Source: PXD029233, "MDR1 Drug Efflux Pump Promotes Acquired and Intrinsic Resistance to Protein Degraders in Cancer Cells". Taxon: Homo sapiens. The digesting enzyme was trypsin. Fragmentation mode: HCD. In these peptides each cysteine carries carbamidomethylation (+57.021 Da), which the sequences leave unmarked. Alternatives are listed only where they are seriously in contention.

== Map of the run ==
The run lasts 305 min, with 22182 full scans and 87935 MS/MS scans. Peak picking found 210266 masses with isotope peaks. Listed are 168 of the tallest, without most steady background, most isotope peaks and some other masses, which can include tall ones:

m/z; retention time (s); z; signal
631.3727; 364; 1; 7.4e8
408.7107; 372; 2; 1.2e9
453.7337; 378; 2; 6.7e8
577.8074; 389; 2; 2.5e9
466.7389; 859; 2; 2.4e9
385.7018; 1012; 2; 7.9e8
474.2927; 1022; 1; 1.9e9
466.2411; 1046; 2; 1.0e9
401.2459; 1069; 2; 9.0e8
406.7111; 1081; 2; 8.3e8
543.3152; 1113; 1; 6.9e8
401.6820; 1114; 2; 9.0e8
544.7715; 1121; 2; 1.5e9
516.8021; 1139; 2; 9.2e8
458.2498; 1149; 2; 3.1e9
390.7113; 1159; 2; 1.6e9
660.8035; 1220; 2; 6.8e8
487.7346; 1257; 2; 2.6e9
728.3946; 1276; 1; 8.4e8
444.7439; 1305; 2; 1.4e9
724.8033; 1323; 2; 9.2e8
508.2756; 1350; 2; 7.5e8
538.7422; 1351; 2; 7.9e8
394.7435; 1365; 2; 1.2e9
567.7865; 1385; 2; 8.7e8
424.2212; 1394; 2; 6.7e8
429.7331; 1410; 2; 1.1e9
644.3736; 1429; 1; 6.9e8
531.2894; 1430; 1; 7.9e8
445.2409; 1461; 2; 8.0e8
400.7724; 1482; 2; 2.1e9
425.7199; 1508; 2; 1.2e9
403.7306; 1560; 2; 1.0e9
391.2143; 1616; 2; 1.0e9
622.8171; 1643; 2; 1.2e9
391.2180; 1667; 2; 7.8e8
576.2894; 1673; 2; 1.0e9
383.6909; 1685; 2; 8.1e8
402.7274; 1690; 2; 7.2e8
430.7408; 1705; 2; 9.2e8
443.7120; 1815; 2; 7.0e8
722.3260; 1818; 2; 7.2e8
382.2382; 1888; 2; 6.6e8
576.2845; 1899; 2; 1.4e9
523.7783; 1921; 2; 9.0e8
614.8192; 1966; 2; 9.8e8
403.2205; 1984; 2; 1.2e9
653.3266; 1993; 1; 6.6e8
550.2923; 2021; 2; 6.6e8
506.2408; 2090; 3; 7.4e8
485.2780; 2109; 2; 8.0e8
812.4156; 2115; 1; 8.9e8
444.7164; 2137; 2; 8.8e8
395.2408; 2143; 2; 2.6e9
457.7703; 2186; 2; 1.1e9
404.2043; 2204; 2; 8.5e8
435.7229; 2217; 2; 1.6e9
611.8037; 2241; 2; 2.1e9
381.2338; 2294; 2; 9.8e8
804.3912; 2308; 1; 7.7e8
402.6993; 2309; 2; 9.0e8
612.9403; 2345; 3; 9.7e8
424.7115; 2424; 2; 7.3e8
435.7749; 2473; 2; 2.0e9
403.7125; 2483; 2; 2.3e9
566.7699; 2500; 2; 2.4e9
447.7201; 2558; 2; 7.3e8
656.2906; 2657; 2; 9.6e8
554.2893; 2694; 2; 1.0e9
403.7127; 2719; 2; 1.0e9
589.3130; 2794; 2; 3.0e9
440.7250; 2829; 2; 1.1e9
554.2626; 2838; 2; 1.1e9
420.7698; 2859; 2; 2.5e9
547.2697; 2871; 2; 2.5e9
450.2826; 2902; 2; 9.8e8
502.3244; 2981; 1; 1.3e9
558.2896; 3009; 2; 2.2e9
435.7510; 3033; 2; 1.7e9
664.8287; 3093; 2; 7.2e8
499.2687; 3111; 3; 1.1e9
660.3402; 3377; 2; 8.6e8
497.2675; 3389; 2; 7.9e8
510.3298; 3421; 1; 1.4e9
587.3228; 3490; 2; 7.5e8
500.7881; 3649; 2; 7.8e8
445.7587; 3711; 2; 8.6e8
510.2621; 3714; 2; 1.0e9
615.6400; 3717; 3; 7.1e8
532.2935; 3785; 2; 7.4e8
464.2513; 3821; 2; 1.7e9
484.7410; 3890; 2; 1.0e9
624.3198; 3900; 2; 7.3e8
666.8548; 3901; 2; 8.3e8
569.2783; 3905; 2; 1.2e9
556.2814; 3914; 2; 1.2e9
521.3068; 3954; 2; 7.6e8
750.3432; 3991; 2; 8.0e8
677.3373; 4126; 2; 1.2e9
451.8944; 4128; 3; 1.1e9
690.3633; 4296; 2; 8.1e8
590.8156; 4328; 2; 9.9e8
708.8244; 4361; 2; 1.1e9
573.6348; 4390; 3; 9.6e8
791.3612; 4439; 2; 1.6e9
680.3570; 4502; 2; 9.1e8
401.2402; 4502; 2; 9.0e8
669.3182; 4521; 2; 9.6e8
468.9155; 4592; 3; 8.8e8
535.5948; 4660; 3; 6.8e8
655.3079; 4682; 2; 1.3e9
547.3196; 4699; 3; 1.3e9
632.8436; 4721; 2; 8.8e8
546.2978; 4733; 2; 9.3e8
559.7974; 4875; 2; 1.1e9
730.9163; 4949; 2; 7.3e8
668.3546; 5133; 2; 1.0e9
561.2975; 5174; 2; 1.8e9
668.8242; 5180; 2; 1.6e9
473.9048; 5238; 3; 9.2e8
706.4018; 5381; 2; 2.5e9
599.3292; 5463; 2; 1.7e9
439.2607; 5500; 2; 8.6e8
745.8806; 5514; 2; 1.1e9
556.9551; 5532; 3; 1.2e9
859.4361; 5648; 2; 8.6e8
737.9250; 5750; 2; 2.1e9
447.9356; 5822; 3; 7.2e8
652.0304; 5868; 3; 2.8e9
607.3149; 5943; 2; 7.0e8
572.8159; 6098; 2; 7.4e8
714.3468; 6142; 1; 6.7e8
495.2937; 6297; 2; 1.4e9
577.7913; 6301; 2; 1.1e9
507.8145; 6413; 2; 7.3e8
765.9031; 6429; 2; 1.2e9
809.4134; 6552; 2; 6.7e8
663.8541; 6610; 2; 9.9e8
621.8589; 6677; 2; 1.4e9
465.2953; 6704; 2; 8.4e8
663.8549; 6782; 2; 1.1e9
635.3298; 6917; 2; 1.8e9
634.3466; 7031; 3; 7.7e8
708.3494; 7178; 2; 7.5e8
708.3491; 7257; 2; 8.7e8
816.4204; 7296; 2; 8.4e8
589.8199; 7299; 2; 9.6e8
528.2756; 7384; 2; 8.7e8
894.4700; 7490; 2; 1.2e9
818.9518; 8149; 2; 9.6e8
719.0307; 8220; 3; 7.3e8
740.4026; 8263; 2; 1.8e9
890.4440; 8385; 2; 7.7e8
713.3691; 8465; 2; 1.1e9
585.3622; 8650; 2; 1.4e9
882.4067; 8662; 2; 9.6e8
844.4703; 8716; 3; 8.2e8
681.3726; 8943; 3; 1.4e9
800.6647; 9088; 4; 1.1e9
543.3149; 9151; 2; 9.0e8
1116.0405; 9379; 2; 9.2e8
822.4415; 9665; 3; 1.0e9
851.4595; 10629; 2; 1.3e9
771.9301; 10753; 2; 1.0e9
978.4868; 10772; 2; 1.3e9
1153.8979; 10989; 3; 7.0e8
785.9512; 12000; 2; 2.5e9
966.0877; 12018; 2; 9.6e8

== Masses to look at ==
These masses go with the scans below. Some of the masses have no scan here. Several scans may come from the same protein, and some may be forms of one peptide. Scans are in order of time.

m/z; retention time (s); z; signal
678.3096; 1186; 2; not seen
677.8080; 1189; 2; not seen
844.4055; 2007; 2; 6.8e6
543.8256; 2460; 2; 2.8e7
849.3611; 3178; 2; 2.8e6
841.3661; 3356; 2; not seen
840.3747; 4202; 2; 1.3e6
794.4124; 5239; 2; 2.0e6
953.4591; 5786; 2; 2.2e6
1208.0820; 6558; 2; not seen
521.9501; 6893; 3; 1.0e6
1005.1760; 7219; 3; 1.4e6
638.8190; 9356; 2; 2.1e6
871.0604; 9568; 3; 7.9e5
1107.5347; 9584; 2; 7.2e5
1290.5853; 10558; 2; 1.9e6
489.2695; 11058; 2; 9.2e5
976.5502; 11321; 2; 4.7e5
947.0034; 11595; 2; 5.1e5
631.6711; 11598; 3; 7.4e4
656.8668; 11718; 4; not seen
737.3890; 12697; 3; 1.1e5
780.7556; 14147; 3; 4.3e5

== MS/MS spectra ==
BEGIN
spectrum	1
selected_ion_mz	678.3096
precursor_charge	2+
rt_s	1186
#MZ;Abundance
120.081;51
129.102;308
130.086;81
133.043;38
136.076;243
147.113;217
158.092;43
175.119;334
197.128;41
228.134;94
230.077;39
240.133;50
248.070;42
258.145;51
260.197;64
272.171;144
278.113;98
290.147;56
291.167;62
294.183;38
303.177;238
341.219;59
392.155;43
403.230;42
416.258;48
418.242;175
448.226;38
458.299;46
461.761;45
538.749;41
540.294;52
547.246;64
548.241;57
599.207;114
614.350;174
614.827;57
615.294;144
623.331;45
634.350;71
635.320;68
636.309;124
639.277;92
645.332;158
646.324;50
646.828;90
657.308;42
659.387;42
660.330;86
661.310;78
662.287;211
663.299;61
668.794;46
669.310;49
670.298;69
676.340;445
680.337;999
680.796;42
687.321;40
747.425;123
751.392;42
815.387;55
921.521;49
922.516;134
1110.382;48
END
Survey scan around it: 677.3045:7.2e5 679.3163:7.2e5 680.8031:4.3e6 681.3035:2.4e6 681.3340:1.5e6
First choice: YNNFQM[+15.9949]HLDR as its M+2 isotope, probability 0.99
Peaks accounted for: {"y1 +R": 175.119, "y2 +D": 290.147, "y3 +L": 403.230, "y4 +H": 540.294, "y5 +M[+15.9949]": 687.321, "y6 +Q": 815.387, "y8++ +NF": 538.749, "b2 +YN": 278.113, "b3 +N": 392.155, "y1-NH3": 158.092, "y5-H2O": 669.310, "y5-NH3": 670.298, "precursor-NH3++": 668.794, "imm(F)": 120.081, "imm(Y)": 136.076}

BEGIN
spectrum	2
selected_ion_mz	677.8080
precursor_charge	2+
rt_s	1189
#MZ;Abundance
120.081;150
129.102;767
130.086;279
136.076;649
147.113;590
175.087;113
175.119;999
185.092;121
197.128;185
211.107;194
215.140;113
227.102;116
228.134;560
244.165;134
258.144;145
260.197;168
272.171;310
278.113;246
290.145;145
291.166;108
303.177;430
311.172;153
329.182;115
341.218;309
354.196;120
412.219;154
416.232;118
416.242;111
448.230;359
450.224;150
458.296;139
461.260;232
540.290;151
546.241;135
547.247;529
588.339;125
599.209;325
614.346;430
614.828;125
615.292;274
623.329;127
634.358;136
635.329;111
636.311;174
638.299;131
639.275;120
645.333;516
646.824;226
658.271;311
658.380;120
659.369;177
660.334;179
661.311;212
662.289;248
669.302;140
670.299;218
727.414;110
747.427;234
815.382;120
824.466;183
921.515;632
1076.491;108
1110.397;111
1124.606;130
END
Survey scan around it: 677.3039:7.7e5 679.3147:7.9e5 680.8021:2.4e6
First choice: YNNFQM[+15.9949]HLDR as its M+1 isotope, probability 0.98
Peaks accounted for: {"y1 +R": 175.119, "y2 +D": 290.145, "y4 +HL": 540.290, "y6 +QM[+15.9949]": 815.382, "y8 +NF": 1076.491, "b2 +YN": 278.113, "y5-CH4SO": 623.329, "y5-NH3": 670.299, "imm(F)": 120.081, "imm(Y)": 136.076}

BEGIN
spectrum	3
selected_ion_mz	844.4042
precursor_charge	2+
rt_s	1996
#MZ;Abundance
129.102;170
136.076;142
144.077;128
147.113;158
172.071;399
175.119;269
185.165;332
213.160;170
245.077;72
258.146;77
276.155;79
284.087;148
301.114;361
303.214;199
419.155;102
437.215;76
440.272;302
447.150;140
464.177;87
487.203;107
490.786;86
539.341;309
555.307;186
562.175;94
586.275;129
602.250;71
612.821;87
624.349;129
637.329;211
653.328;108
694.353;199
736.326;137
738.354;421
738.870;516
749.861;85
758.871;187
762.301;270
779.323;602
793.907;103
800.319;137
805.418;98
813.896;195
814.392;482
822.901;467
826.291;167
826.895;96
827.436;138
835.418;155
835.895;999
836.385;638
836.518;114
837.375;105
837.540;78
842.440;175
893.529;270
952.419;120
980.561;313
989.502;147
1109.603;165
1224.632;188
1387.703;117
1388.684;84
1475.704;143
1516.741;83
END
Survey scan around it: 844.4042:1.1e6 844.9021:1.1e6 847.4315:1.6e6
First choice: [+43.0058]-QEYDESGPSIVHRK, probability 0.60
Peaks accounted for: {"y1 +K": 147.113, "y2 +R": 303.214, "y3 +H": 440.272, "y4 +V": 539.341, "y7 +PSI": 836.518, "y8 +G": 893.529, "y9 +S": 980.561, "y9++": 490.786, "y10 +E": 1109.603, "y10++": 555.307, "y11 +D": 1224.632, "y11++": 612.821, "y12 +Y": 1387.703, "y12++": 694.353, "y13 +E": 1516.741, "y13++": 758.871, "b1 +[+43.0058]-Q": 172.071, "b2 +E": 301.114, "b3 +Y": 464.177, "y1-H2O": 129.102, "y13-H2O++": 749.861, "b2-NH3": 284.087, "b3-NH3": 447.150, "b4-NH3": 562.175, "a1": 144.077, "precursor-NH3++": 835.895, "int IV-CO": 185.165, "int IV": 213.160, "int DE": 245.077, "imm(Y)": 136.076}

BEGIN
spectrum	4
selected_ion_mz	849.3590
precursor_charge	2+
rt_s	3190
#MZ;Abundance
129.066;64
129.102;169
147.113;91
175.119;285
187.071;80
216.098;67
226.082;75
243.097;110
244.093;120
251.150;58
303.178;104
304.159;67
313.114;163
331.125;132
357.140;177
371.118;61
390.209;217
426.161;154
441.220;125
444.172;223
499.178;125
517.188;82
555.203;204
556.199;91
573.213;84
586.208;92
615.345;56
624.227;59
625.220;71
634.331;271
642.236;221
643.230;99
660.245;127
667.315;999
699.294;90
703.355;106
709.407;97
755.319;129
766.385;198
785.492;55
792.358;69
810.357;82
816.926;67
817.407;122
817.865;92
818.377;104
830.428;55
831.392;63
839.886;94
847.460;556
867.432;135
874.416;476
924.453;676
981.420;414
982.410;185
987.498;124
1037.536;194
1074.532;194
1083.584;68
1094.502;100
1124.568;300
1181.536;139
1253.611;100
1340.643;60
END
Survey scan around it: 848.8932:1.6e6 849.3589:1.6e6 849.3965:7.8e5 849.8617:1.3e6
First choice: AGSDGESIGNCP[+15.9949]FSQR, probability 0.65
Peaks accounted for: {"y1 +R": 175.119, "y2 +Q": 303.178, "y3 +S": 390.209, "y6 +CP[+15.9949]F": 810.357, "y8 +GN": 981.420, "y9 +I": 1094.502, "y10 +S": 1181.536, "b2 +AG": 129.066, "b3 +S": 216.098, "b4 +D": 331.125, "b6 +GE": 517.188, "b4-H2O": 313.114, "b6-H2O": 499.178, "b7-H2O": 586.208, "b8-H2O": 699.294}

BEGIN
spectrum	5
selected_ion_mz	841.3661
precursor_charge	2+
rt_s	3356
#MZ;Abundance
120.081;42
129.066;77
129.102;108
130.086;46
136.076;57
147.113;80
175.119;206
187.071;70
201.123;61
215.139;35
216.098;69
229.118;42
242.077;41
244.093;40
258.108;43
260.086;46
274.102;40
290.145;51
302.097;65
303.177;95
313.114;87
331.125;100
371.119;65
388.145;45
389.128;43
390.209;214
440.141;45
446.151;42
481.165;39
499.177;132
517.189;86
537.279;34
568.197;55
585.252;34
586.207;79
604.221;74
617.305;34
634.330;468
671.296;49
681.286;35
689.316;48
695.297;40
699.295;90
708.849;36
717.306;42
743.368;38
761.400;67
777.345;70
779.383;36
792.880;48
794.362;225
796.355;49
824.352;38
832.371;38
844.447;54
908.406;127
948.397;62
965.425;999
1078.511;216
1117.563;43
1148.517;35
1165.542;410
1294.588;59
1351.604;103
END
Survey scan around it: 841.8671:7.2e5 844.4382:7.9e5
First choice: AGSDGESIGNCPFSQR, probability 0.99
Peaks accounted for: {"y1 +R": 175.119, "y2 +Q": 303.177, "y3 +S": 390.209, "y4 +F": 537.279, "y5 +P": 634.330, "y6 +C": 794.362, "y7 +N": 908.406, "y8 +G": 965.425, "y9 +I": 1078.511, "y10 +S": 1165.542, "y11 +E": 1294.588, "y12 +G": 1351.604, "b2 +AG": 129.066, "b3 +S": 216.098, "b4 +D": 331.125, "b5 +G": 388.145, "b6 +E": 517.189, "b7 +S": 604.221, "b8 +I": 717.306, "y5-NH3": 617.305, "y8-NH3": 948.397, "y10-NH3": 1148.517, "b4-H2O": 313.114, "b6-H2O": 499.177, "b7-H2O": 586.207, "b8-H2O": 699.295, "int GE": 187.071, "int SI": 201.123, "int GSD-H2O": 242.077, "int GSD": 260.086, "int GES": 274.102, "int DGE": 302.097, "int SDGE": 389.128, "imm(F)": 120.081}

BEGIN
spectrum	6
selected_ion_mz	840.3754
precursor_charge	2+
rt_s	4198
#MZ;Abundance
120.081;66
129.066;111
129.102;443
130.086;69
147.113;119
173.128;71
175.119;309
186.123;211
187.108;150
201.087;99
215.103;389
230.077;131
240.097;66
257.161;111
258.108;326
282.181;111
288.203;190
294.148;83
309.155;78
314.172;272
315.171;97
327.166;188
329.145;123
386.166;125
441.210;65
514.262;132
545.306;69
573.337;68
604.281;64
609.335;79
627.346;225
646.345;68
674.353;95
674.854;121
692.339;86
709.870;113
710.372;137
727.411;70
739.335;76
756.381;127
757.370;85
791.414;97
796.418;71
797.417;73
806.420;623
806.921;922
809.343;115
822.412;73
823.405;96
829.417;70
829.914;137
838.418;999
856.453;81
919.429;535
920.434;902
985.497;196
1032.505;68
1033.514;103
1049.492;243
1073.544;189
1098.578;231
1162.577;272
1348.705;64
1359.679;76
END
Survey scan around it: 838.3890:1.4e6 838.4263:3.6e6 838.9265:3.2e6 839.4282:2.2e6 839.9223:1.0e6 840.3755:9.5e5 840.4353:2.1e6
First choice: ANQQETEQFYFM[+15.9949]K, probability 0.90
Peaks accounted for: {"y1 +K": 147.113, "y2 +M[+15.9949]": 294.148, "y3 +F": 441.210, "y4 +Y": 604.281, "y1-H2O": 129.102, "y1-NH3": 130.086, "imm(F)": 120.081}

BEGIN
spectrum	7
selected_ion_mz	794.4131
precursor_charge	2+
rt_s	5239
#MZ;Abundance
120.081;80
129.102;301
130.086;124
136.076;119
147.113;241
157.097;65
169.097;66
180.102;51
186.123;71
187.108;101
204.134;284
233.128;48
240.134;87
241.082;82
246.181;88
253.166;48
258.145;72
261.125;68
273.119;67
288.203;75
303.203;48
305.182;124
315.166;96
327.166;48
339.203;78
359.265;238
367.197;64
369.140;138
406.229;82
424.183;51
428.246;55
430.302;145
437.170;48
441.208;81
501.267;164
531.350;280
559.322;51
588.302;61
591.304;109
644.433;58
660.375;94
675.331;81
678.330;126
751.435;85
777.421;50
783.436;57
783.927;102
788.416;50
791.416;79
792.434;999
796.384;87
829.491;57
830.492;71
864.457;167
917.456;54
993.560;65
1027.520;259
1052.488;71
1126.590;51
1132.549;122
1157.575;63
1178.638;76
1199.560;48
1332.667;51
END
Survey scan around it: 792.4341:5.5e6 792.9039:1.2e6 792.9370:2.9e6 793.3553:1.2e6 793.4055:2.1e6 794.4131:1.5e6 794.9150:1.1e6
First choice: GVVSLSQELSSPEQK, probability 0.99
Peaks accounted for: {"y1 +K": 147.113, "y4 +PEQ": 501.267, "y5 +S": 588.302, "y6 +S": 675.331, "y7 +L": 788.416, "y8 +E": 917.456, "y10 +SQ": 1132.549, "y12 +SL": 1332.667, "b2 +GV": 157.097, "y1-NH3": 130.086, "y2-NH3": 258.145, "a2": 129.102}
Probable second peptide in the scan: EEQFNM[+15.9949]LSSDLEK/2 at m/z 793.36, with y6 678.330, y7 791.416, y9 1052.488, y10 1199.560

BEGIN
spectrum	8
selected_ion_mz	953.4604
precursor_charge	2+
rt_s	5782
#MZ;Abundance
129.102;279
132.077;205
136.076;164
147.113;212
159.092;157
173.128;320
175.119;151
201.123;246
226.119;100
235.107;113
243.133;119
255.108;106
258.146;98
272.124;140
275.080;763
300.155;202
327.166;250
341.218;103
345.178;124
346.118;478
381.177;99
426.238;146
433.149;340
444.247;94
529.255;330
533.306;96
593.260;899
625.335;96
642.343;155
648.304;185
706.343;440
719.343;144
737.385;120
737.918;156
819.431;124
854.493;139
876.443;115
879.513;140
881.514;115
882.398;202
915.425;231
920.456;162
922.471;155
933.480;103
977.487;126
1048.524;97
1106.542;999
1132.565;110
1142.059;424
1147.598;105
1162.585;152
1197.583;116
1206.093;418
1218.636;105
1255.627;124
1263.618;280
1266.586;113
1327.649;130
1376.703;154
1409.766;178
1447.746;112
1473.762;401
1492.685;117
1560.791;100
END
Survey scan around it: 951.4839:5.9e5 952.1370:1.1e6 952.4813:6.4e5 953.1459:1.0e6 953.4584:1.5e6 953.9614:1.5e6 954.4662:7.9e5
First choice: NCASPSAASQLILPDSM[+15.9949]K, probability 0.99
Peaks accounted for: {"y1 +K": 147.113, "y3 +SM[+15.9949]": 381.177, "y5 +PD": 593.260, "y6 +L": 706.343, "y7 +I": 819.431, "y10 +SQL": 1147.598, "y11 +A": 1218.636, "y13 +SA": 1376.703, "y14 +P": 1473.762, "y14++": 737.385, "y15 +S": 1560.791, "b2 +NC": 275.080, "b3 +A": 346.118, "b4 +S": 433.149, "y1-H2O": 129.102, "y6-CH4SO": 642.343, "y14-CH4SO": 1409.766, "int PSAA": 327.166}
Probable second peptide in the scan: EAAWAITNATSGGSAEQIK/2 at m/z 952.97, with b3 272.124, y9 876.443, y10 977.487, y11 1048.524, y13 1263.618, y15 1447.746

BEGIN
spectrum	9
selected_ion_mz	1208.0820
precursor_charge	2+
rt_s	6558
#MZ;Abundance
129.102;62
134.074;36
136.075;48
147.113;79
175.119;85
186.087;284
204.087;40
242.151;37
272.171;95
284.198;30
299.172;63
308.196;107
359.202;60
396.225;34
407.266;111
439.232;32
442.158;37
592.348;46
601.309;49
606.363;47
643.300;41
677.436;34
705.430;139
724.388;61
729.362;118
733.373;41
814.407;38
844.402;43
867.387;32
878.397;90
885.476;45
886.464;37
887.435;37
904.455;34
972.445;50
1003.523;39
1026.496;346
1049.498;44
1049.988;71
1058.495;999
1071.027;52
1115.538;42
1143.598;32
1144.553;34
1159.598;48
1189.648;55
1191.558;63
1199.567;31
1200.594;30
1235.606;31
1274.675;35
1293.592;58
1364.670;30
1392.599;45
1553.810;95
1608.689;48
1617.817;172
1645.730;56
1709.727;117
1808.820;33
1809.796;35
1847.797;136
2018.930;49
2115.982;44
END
First choice: GQIPPLVTTDCM[+15.9949]IQDQGNASPR as its M+1 isotope, probability 0.99
Peaks accounted for: {"y1 +R": 175.119, "y2 +P": 272.171, "y3 +S": 359.202, "y6 +GNA": 601.309, "y7 +Q": 729.362, "y8 +D": 844.402, "y9 +Q": 972.445, "y12 +CM[+15.9949]I": 1392.599, "y14 +TD": 1608.689, "y15 +T": 1709.727, "y18 +PLV": 2018.930, "y19 +P": 2115.982, "y19++": 1058.495, "b2 +GQ": 186.087, "b3 +I": 299.172, "b4 +P": 396.225, "b6 +PL": 606.363, "b7 +V": 705.430, "y15-CH4SO": 1645.730, "y19-CH4SO++": 1026.496, "y19-H2O++": 1049.498, "y19-NH3++": 1049.988, "a7": 677.436, "int QI": 242.151, "int IPP": 308.196, "int PPLV": 407.266}

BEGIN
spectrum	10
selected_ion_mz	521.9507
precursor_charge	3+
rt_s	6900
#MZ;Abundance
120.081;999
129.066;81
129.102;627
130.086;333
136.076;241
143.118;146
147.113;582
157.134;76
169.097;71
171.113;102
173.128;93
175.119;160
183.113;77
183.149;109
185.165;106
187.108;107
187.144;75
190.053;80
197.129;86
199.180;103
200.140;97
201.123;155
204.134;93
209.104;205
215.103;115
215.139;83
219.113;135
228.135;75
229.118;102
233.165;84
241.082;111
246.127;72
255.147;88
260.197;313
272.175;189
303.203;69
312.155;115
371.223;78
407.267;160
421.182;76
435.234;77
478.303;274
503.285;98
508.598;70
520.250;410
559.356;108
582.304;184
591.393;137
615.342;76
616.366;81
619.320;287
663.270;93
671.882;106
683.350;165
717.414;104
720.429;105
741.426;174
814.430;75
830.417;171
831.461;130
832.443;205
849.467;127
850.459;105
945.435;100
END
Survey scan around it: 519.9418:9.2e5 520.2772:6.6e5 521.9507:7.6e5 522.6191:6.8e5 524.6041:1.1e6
First choice: HAPDVVLDTLEQVK, probability 0.99
Peaks accounted for: {"y1 +K": 147.113, "y4 +EQV": 503.285, "y5 +L": 616.366, "y6 +T": 717.414, "y7 +D": 832.443, "b2 +HA": 209.104, "b4 +PD": 421.182, "b5 +V": 520.250, "b6 +V": 619.320, "y1-H2O": 129.102, "y1-NH3": 130.086, "y7-H2O": 814.430, "int PDV": 312.155}

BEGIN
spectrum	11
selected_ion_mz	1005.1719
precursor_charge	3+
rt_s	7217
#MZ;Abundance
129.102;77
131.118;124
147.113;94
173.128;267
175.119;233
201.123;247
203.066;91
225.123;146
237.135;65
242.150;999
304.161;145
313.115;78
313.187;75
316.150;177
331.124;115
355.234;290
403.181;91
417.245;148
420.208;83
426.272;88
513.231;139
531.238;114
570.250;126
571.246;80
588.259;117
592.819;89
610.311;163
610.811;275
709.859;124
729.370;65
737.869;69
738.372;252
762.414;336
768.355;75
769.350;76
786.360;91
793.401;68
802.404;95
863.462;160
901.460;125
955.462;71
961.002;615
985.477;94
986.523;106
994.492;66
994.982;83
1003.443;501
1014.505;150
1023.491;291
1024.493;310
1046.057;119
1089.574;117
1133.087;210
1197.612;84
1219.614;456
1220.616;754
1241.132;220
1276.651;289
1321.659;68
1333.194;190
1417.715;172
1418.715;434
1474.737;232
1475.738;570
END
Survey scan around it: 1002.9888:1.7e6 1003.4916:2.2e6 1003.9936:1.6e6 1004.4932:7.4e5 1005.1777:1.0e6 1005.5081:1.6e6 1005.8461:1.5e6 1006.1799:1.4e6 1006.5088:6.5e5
First choice: IQIASESSGIPERP[+15.9949]CVLTGTPESIEQAK, probability 0.10; or IQIASESSGIP[+15.9949]ERPCVLTGTPESIEQAK, probability 0.10
Too few site-determining ions to place the modification firmly.
Fragments explained for the first candidate: {"y1 +K": 147.113, "y8": 901.460, "y18++": 1014.505, "b2 +IQ": 242.150, "b3 +I": 355.234, "b4 +A": 426.272, "b7 +SES": 729.370, "b10 +SGI": 986.523, "y1-H2O": 129.102, "y2-NH3": 201.123, "y9-NH3": 985.477, "b2-NH3": 225.123}

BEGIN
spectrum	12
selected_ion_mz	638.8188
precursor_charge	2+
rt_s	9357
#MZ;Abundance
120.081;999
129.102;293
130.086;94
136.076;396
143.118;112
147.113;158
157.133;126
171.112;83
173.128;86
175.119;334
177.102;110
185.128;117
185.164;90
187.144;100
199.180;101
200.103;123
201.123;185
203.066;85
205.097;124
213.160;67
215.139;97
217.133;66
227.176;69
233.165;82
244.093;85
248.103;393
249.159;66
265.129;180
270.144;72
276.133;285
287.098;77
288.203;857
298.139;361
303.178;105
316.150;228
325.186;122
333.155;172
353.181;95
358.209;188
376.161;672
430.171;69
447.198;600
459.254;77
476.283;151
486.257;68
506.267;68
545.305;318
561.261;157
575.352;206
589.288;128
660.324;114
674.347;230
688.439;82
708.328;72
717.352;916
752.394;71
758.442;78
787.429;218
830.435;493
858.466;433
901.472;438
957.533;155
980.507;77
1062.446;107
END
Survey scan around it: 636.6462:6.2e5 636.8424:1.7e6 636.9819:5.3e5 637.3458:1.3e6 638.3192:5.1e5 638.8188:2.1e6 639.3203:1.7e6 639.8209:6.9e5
First choice: [+43.0058]-GFQALGDAADIR, probability 0.85
Peaks accounted for: {"y1 +R": 175.119, "y2 +I": 288.203, "y5 +AAD": 545.305, "y6 +D": 660.324, "y7 +G": 717.352, "y8 +L": 830.435, "y9 +A": 901.472, "b2 +[+43.0058]-GF": 248.103, "b3 +Q": 376.161, "b4 +A": 447.198, "y10-H2O++": 506.267, "b4-NH3": 430.171, "int LG-CO": 143.118, "int AL-CO": 157.133, "int LG": 171.112, "int AL": 185.128, "int QA": 200.103, "int GDA": 244.093, "int FQ": 276.133, "imm(F)": 120.081}

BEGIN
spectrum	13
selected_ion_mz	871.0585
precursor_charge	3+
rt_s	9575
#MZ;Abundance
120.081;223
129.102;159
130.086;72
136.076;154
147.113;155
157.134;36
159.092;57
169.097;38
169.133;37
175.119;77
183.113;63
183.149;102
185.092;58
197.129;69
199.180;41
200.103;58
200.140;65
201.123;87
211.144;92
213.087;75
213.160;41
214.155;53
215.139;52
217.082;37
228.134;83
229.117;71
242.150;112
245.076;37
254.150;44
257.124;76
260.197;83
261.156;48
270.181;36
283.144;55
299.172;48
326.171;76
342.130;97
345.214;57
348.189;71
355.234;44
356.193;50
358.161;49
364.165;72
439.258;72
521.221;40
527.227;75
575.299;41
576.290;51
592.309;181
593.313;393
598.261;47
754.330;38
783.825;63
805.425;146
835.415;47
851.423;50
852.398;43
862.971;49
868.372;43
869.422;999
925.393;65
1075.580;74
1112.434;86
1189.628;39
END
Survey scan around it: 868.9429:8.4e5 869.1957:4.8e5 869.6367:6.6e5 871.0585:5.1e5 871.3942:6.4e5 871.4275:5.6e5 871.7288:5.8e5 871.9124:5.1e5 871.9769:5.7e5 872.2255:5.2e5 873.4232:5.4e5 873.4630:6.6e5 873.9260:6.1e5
First choice: LDEYLNSPLPDEIDENSM[+31.9898]EDIK, probability 0.40
Peaks accounted for: {"y1 +K": 147.113, "y2 +I": 260.197, "y6": 754.330, "y7 +N": 868.372, "y9 +DE": 1112.434, "y13++": 783.825, "b2 +LD": 229.117, "b3 +E": 358.161, "b4 +Y": 521.221, "y1-H2O": 129.102, "y1-NH3": 130.086, "a2": 201.123, "imm(Y)": 136.076}

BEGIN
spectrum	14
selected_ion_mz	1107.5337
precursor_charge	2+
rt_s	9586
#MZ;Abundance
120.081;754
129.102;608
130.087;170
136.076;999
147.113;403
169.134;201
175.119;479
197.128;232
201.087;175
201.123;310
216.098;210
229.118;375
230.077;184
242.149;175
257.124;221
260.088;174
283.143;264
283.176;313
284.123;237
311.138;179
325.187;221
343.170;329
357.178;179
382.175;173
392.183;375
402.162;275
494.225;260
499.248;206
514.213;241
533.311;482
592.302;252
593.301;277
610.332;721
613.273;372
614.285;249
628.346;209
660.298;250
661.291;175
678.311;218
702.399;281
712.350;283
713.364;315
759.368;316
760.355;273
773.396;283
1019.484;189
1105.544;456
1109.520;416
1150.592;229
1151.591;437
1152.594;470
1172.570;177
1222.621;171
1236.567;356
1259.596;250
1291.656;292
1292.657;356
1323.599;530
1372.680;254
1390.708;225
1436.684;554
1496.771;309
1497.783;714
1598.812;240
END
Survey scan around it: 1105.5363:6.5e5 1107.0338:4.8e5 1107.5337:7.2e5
First choice: no confident match

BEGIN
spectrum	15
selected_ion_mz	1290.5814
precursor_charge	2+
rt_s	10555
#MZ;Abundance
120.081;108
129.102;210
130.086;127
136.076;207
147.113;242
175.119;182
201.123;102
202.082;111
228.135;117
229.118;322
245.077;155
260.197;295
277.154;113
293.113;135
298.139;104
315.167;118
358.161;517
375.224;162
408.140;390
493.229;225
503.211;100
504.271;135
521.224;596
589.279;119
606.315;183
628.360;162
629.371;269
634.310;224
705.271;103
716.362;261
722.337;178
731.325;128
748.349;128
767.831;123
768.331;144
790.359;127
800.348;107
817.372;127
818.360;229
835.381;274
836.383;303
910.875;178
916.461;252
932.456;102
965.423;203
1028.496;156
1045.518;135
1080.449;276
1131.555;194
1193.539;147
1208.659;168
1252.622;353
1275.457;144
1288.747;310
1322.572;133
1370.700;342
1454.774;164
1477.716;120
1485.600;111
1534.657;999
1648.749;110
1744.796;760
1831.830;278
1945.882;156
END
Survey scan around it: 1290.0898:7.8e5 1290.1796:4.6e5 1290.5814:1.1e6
First choice: LDEYLNSPLPDEIDENSMEDIK as its M+1 isotope, probability 0.90
Peaks accounted for: {"y1 +K": 147.113, "y2 +I": 260.197, "y3 +D": 375.224, "y4 +E": 504.271, "y6 +SM": 722.337, "y7 +N": 836.383, "y8 +E": 965.423, "y9 +D": 1080.449, "y10 +I": 1193.539, "y11 +E": 1322.572, "y13 +PD": 1534.657, "y13++": 767.831, "y15 +PL": 1744.796, "y16 +S": 1831.830, "y17 +N": 1945.882, "b2 +LD": 229.118, "b3 +E": 358.161, "b4 +Y": 521.224, "b5 +L": 634.310, "b6 +N": 748.349, "b7 +S": 835.381, "b9 +PL": 1045.518, "y1-H2O": 129.102, "y1-NH3": 130.086, "b4-H2O": 503.211, "b6-NH3": 731.325, "b7-H2O": 817.372, "b7-NH3": 818.360, "b9-NH3": 1028.496, "a2": 201.123, "a4": 493.229, "a5": 606.315, "int NS": 202.082, "int LN": 228.135, "int DE": 245.077, "int YL": 277.154, "int EY": 293.113, "int LNS": 315.167, "int DEY": 408.140, "imm(Y)": 136.076, "y13++ 13C": 768.331}

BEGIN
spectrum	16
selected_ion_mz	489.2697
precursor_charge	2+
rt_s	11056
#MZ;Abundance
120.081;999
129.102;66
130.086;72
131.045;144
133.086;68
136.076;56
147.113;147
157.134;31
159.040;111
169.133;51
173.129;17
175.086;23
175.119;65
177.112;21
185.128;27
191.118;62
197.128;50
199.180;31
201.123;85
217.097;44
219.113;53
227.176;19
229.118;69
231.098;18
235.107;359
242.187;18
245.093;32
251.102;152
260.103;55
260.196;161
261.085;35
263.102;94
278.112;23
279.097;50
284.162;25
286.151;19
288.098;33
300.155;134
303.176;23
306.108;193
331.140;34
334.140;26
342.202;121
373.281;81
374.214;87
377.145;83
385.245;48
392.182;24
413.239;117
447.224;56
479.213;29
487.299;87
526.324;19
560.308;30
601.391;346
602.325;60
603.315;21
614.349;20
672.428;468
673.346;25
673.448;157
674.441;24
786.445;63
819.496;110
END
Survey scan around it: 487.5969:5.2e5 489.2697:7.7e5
First choice: [+43.0058]-DFAIDIIK, probability 0.85
Peaks accounted for: {"y1 +K": 147.113, "y2 +I": 260.196, "y3 +I": 373.281, "y5 +ID": 601.391, "y6 +A": 672.428, "y7 +F": 819.496, "b1 +[+43.0058]-D": 159.040, "b2 +F": 306.108, "b3 +A": 377.145, "y1-H2O": 129.102, "y1-NH3": 130.086, "y2-H2O": 242.187, "b2-H2O": 288.098, "a1": 131.045, "a2": 278.112, "int AI-CO": 157.134, "int AI": 185.128, "int FA-CO": 191.118, "int II-CO": 199.180, "int ID-CO": 201.123, "int FA": 219.113, "int II": 227.176, "int ID": 229.118, "int AID": 300.155, "int IDI": 342.202, "int AIDI": 413.239, "int FAID": 447.224, "imm(F)": 120.081}

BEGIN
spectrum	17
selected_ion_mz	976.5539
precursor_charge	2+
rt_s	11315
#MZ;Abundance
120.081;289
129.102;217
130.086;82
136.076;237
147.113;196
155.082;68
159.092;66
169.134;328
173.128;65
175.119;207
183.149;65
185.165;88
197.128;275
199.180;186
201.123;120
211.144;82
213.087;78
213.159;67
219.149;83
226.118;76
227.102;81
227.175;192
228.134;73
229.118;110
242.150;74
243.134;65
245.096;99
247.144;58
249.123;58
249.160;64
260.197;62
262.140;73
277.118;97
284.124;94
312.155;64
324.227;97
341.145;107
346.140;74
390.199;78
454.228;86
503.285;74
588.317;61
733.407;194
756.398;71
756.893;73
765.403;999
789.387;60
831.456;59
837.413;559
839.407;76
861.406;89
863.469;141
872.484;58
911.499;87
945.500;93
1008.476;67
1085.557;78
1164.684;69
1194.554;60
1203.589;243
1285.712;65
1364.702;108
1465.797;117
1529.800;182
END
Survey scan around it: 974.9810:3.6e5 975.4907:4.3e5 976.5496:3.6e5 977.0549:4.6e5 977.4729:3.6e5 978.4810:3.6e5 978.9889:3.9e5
First choice: LIPVPM[+15.9949]ATQIQQLLQDK, probability 0.99
Peaks accounted for: {"y1 +K": 147.113, "y2 +D": 262.140, "y3 +Q": 390.199, "y4 +L": 503.285, "y7 +QQL": 872.484, "y11": 1285.712, "y13 +PM[+15.9949]": 1529.800, "y13++": 765.403, "y15++ +PV": 863.469, "b2 +LI": 227.175, "b3 +P": 324.227, "y1-H2O": 129.102, "y1-NH3": 130.086, "y13-CH4SO": 1465.797, "y13-CH4SO++": 733.407, "y13-H2O++": 756.398, "y13-NH3++": 756.893, "y16-NH3++": 911.499, "a2": 199.180}

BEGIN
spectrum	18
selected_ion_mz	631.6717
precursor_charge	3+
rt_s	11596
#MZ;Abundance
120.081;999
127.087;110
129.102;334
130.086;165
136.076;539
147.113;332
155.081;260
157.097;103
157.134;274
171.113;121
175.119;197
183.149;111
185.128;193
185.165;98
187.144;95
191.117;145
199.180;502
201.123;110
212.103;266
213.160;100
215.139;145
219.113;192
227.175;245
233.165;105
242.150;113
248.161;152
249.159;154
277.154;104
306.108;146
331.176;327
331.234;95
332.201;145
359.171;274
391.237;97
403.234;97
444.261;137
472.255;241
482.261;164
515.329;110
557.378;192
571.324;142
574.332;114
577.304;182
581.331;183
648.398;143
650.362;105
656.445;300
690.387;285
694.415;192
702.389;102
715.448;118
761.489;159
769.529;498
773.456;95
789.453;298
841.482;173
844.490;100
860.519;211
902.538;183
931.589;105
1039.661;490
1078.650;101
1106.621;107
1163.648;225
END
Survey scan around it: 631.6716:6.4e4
First choice: LGEYYLQNAFLVAYTK, probability 0.90
Peaks accounted for: {"y1 +K": 147.113, "y2 +T": 248.161, "y4 +AY": 482.261, "y5 +V": 581.331, "y6 +L": 694.415, "y7 +F": 841.482, "b2 +LG": 171.113, "y1-H2O": 129.102, "y1-NH3": 130.086, "imm(F)": 120.081, "imm(Y)": 136.076}

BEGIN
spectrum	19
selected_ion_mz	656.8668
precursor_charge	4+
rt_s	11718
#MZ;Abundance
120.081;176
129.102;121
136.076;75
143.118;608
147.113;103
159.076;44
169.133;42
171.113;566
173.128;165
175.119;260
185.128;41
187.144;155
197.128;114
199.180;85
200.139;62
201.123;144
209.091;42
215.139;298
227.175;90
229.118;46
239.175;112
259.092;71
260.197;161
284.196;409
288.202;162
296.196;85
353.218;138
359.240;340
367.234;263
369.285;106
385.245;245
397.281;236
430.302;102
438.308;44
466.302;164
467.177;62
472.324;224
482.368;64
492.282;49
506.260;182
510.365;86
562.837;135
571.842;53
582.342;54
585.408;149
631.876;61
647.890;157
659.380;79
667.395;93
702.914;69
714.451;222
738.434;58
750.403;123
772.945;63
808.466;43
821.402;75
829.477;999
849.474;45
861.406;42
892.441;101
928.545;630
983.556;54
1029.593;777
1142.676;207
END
First choice: KRIEPLSPELVAAASAVADSLPFDK, probability 0.90
Peaks accounted for: {"y1 +K": 147.113, "y4 +PFD": 506.260, "y7 +DSL": 821.402, "y8 +A": 892.441, "b10++": 582.342, "b11++ +V": 631.876, "b12++ +A": 667.395, "b13++ +A": 702.914, "b14++ +A": 738.434, "y1-H2O": 129.102, "b15-H2O++": 772.945, "b16-H2O++": 808.466, "imm(F)": 120.081}

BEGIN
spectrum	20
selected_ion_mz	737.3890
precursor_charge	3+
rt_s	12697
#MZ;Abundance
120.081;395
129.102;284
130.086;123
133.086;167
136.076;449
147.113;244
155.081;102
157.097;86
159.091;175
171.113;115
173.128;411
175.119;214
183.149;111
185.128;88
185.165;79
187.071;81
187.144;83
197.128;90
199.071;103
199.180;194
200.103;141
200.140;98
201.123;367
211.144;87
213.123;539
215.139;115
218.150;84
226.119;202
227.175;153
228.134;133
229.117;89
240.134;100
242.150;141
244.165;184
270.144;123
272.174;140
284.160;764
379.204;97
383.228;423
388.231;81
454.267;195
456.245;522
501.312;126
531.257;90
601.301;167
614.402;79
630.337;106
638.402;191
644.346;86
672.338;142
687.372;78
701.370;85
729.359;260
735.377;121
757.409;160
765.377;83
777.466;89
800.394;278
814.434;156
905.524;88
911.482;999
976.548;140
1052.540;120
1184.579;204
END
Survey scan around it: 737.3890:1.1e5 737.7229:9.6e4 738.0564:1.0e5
First choice: [+42.0106]-AVAVAM[+15.9949]AGALIGSEPGPAEELAK, probability 0.99
Peaks accounted for: {"y1 +K": 147.113, "y2 +A": 218.150, "y7": 757.409, "y7++": 379.204, "y8 +G": 814.434, "y9 +P": 911.482, "y9++": 456.245, "y12 +GSE": 1184.579, "b2 +[+42.0106]-AV": 213.123, "b3 +A": 284.160, "b4 +V": 383.228, "b5 +A": 454.267, "b6 +M[+15.9949]": 601.301, "b7 +A": 672.338, "b8 +G": 729.359, "b9 +A": 800.394, "y1-H2O": 129.102, "y1-NH3": 130.086, "y2-H2O": 200.140, "y2-NH3": 201.123, "a2": 185.128, "a7": 644.346, "int PG": 155.081, "int VA": 171.113, "int LI-CO": 199.180, "int AGA": 200.103, "int GPA": 226.119, "int LI": 227.175, "int AVA": 242.150}

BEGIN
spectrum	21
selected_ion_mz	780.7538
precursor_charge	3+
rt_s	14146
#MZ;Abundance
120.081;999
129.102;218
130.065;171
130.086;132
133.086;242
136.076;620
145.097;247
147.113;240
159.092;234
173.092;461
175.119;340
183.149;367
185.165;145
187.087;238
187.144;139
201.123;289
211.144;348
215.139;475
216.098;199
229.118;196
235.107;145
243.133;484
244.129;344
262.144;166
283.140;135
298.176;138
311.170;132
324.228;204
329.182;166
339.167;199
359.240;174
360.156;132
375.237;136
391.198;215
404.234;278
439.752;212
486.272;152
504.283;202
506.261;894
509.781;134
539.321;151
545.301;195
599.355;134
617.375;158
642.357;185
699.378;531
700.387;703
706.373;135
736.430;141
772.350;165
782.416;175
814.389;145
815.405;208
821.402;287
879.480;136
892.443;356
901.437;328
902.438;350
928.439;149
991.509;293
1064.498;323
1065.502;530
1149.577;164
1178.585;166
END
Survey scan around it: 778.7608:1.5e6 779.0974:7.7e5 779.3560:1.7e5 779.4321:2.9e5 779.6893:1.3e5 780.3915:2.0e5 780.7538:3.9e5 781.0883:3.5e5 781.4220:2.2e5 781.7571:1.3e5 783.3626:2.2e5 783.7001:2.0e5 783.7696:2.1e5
Compared with scan 19, the neutral mass is about 284.20 Da lighter. Recurring here: that scan's y1, y4, y7 and y8.
First choice: IEPLSPELVAAASAVADSLPFDK, probability 0.90
Peaks accounted for: {"y1 +K": 147.113, "y4 +PFD": 506.261, "y6 +SL": 706.373, "y7 +D": 821.402, "y8 +A": 892.443, "y9 +V": 991.509, "y11 +SA": 1149.577, "b2 +IE": 243.133, "b8": 879.480, "y1-H2O": 129.102, "y1-NH3": 130.086, "y2-H2O": 244.129, "y3-H2O": 391.198, "a2": 215.139, "int PLS": 298.176, "int ASAV": 329.182, "int PFD": 360.156, "imm(F)": 120.081}

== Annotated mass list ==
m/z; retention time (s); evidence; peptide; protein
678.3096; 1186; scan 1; YNNFQM[+15.9949]HLDR as its M+2 isotope; SEC24D
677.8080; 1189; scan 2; YNNFQM[+15.9949]HLDR as its M+1 isotope; SEC24D
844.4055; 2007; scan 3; [+43.0058]-QEYDESGPSIVHRK (uncertain); ACTB (or a close relative), if the peptide is right
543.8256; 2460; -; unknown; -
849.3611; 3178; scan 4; AGSDGESIGNCP[+15.9949]FSQR (uncertain); CLIC4, if the peptide is right
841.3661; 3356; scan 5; AGSDGESIGNCPFSQR; CLIC4
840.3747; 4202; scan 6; ANQQETEQFYFM[+15.9949]K; SRGAP1
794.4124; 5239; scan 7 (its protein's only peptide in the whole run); GVVSLSQELSSPEQK; AP4M1 (rests on one peptide)
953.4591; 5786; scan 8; NCASPSAASQLILPDSM[+15.9949]K; SEC24D
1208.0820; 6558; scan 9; GQIPPLVTTDCM[+15.9949]IQDQGNASPR as its M+1 isotope; SEC24D
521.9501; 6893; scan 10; HAPDVVLDTLEQVK; SRGAP1
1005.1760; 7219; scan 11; IQIASESSGIPERP[+15.9949]CVLTGTPESIEQAK (only a guess); FUBP3, if the peptide is right
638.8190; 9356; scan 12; [+43.0058]-GFQALGDAADIR; TIMP1
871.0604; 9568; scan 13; LDEYLNSPLPDEIDENSM[+31.9898]EDIK (only a guess); CLIC4, if the peptide is right
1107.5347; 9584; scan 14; unknown; -
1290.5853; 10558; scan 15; LDEYLNSPLPDEIDENSMEDIK as its M+1 isotope; CLIC4
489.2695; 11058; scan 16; [+43.0058]-DFAIDIIK; PPA1
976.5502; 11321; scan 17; LIPVPM[+15.9949]ATQIQQLLQDK; VPS39
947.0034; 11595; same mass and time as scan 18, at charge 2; LGEYYLQNAFLVAYTK; AFP
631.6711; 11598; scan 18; LGEYYLQNAFLVAYTK; AFP
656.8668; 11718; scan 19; KRIEPLSPELVAAASAVADSLPFDK; MRPS31
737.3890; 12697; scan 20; [+42.0106]-AVAVAM[+15.9949]AGALIGSEPGPAEELAK; DHX8
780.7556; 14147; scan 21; IEPLSPELVAAASAVADSLPFDK; MRPS31

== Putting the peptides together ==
- Scans 1, 2, 8 and 9: 3 peptides of Protein transport protein Sec24D (SEC24D, O94855). These scans cover residues 289-310, 661-670 and 823-840 of its 1032 residues.
- Scans 5 and 15: 2 peptides of Chloride intracellular channel protein 4 (CLIC4, Q9Y696). These scans cover residues 25-40 and 151-172 of its 253 residues. Scans 4 and 13 may belong here too.
- Scans 6 and 10: 2 peptides of SLIT-ROBO Rho GTPase-activating protein 1 (SRGAP1, Q7Z6B7). These scans cover residues 430-442 and 984-997 of its 1085 residues.
- Scans 19 and 21: 2 peptides of Small ribosomal subunit protein mS31 (MRPS31, Q92665). These scans cover residues 146-170 of its 395 residues.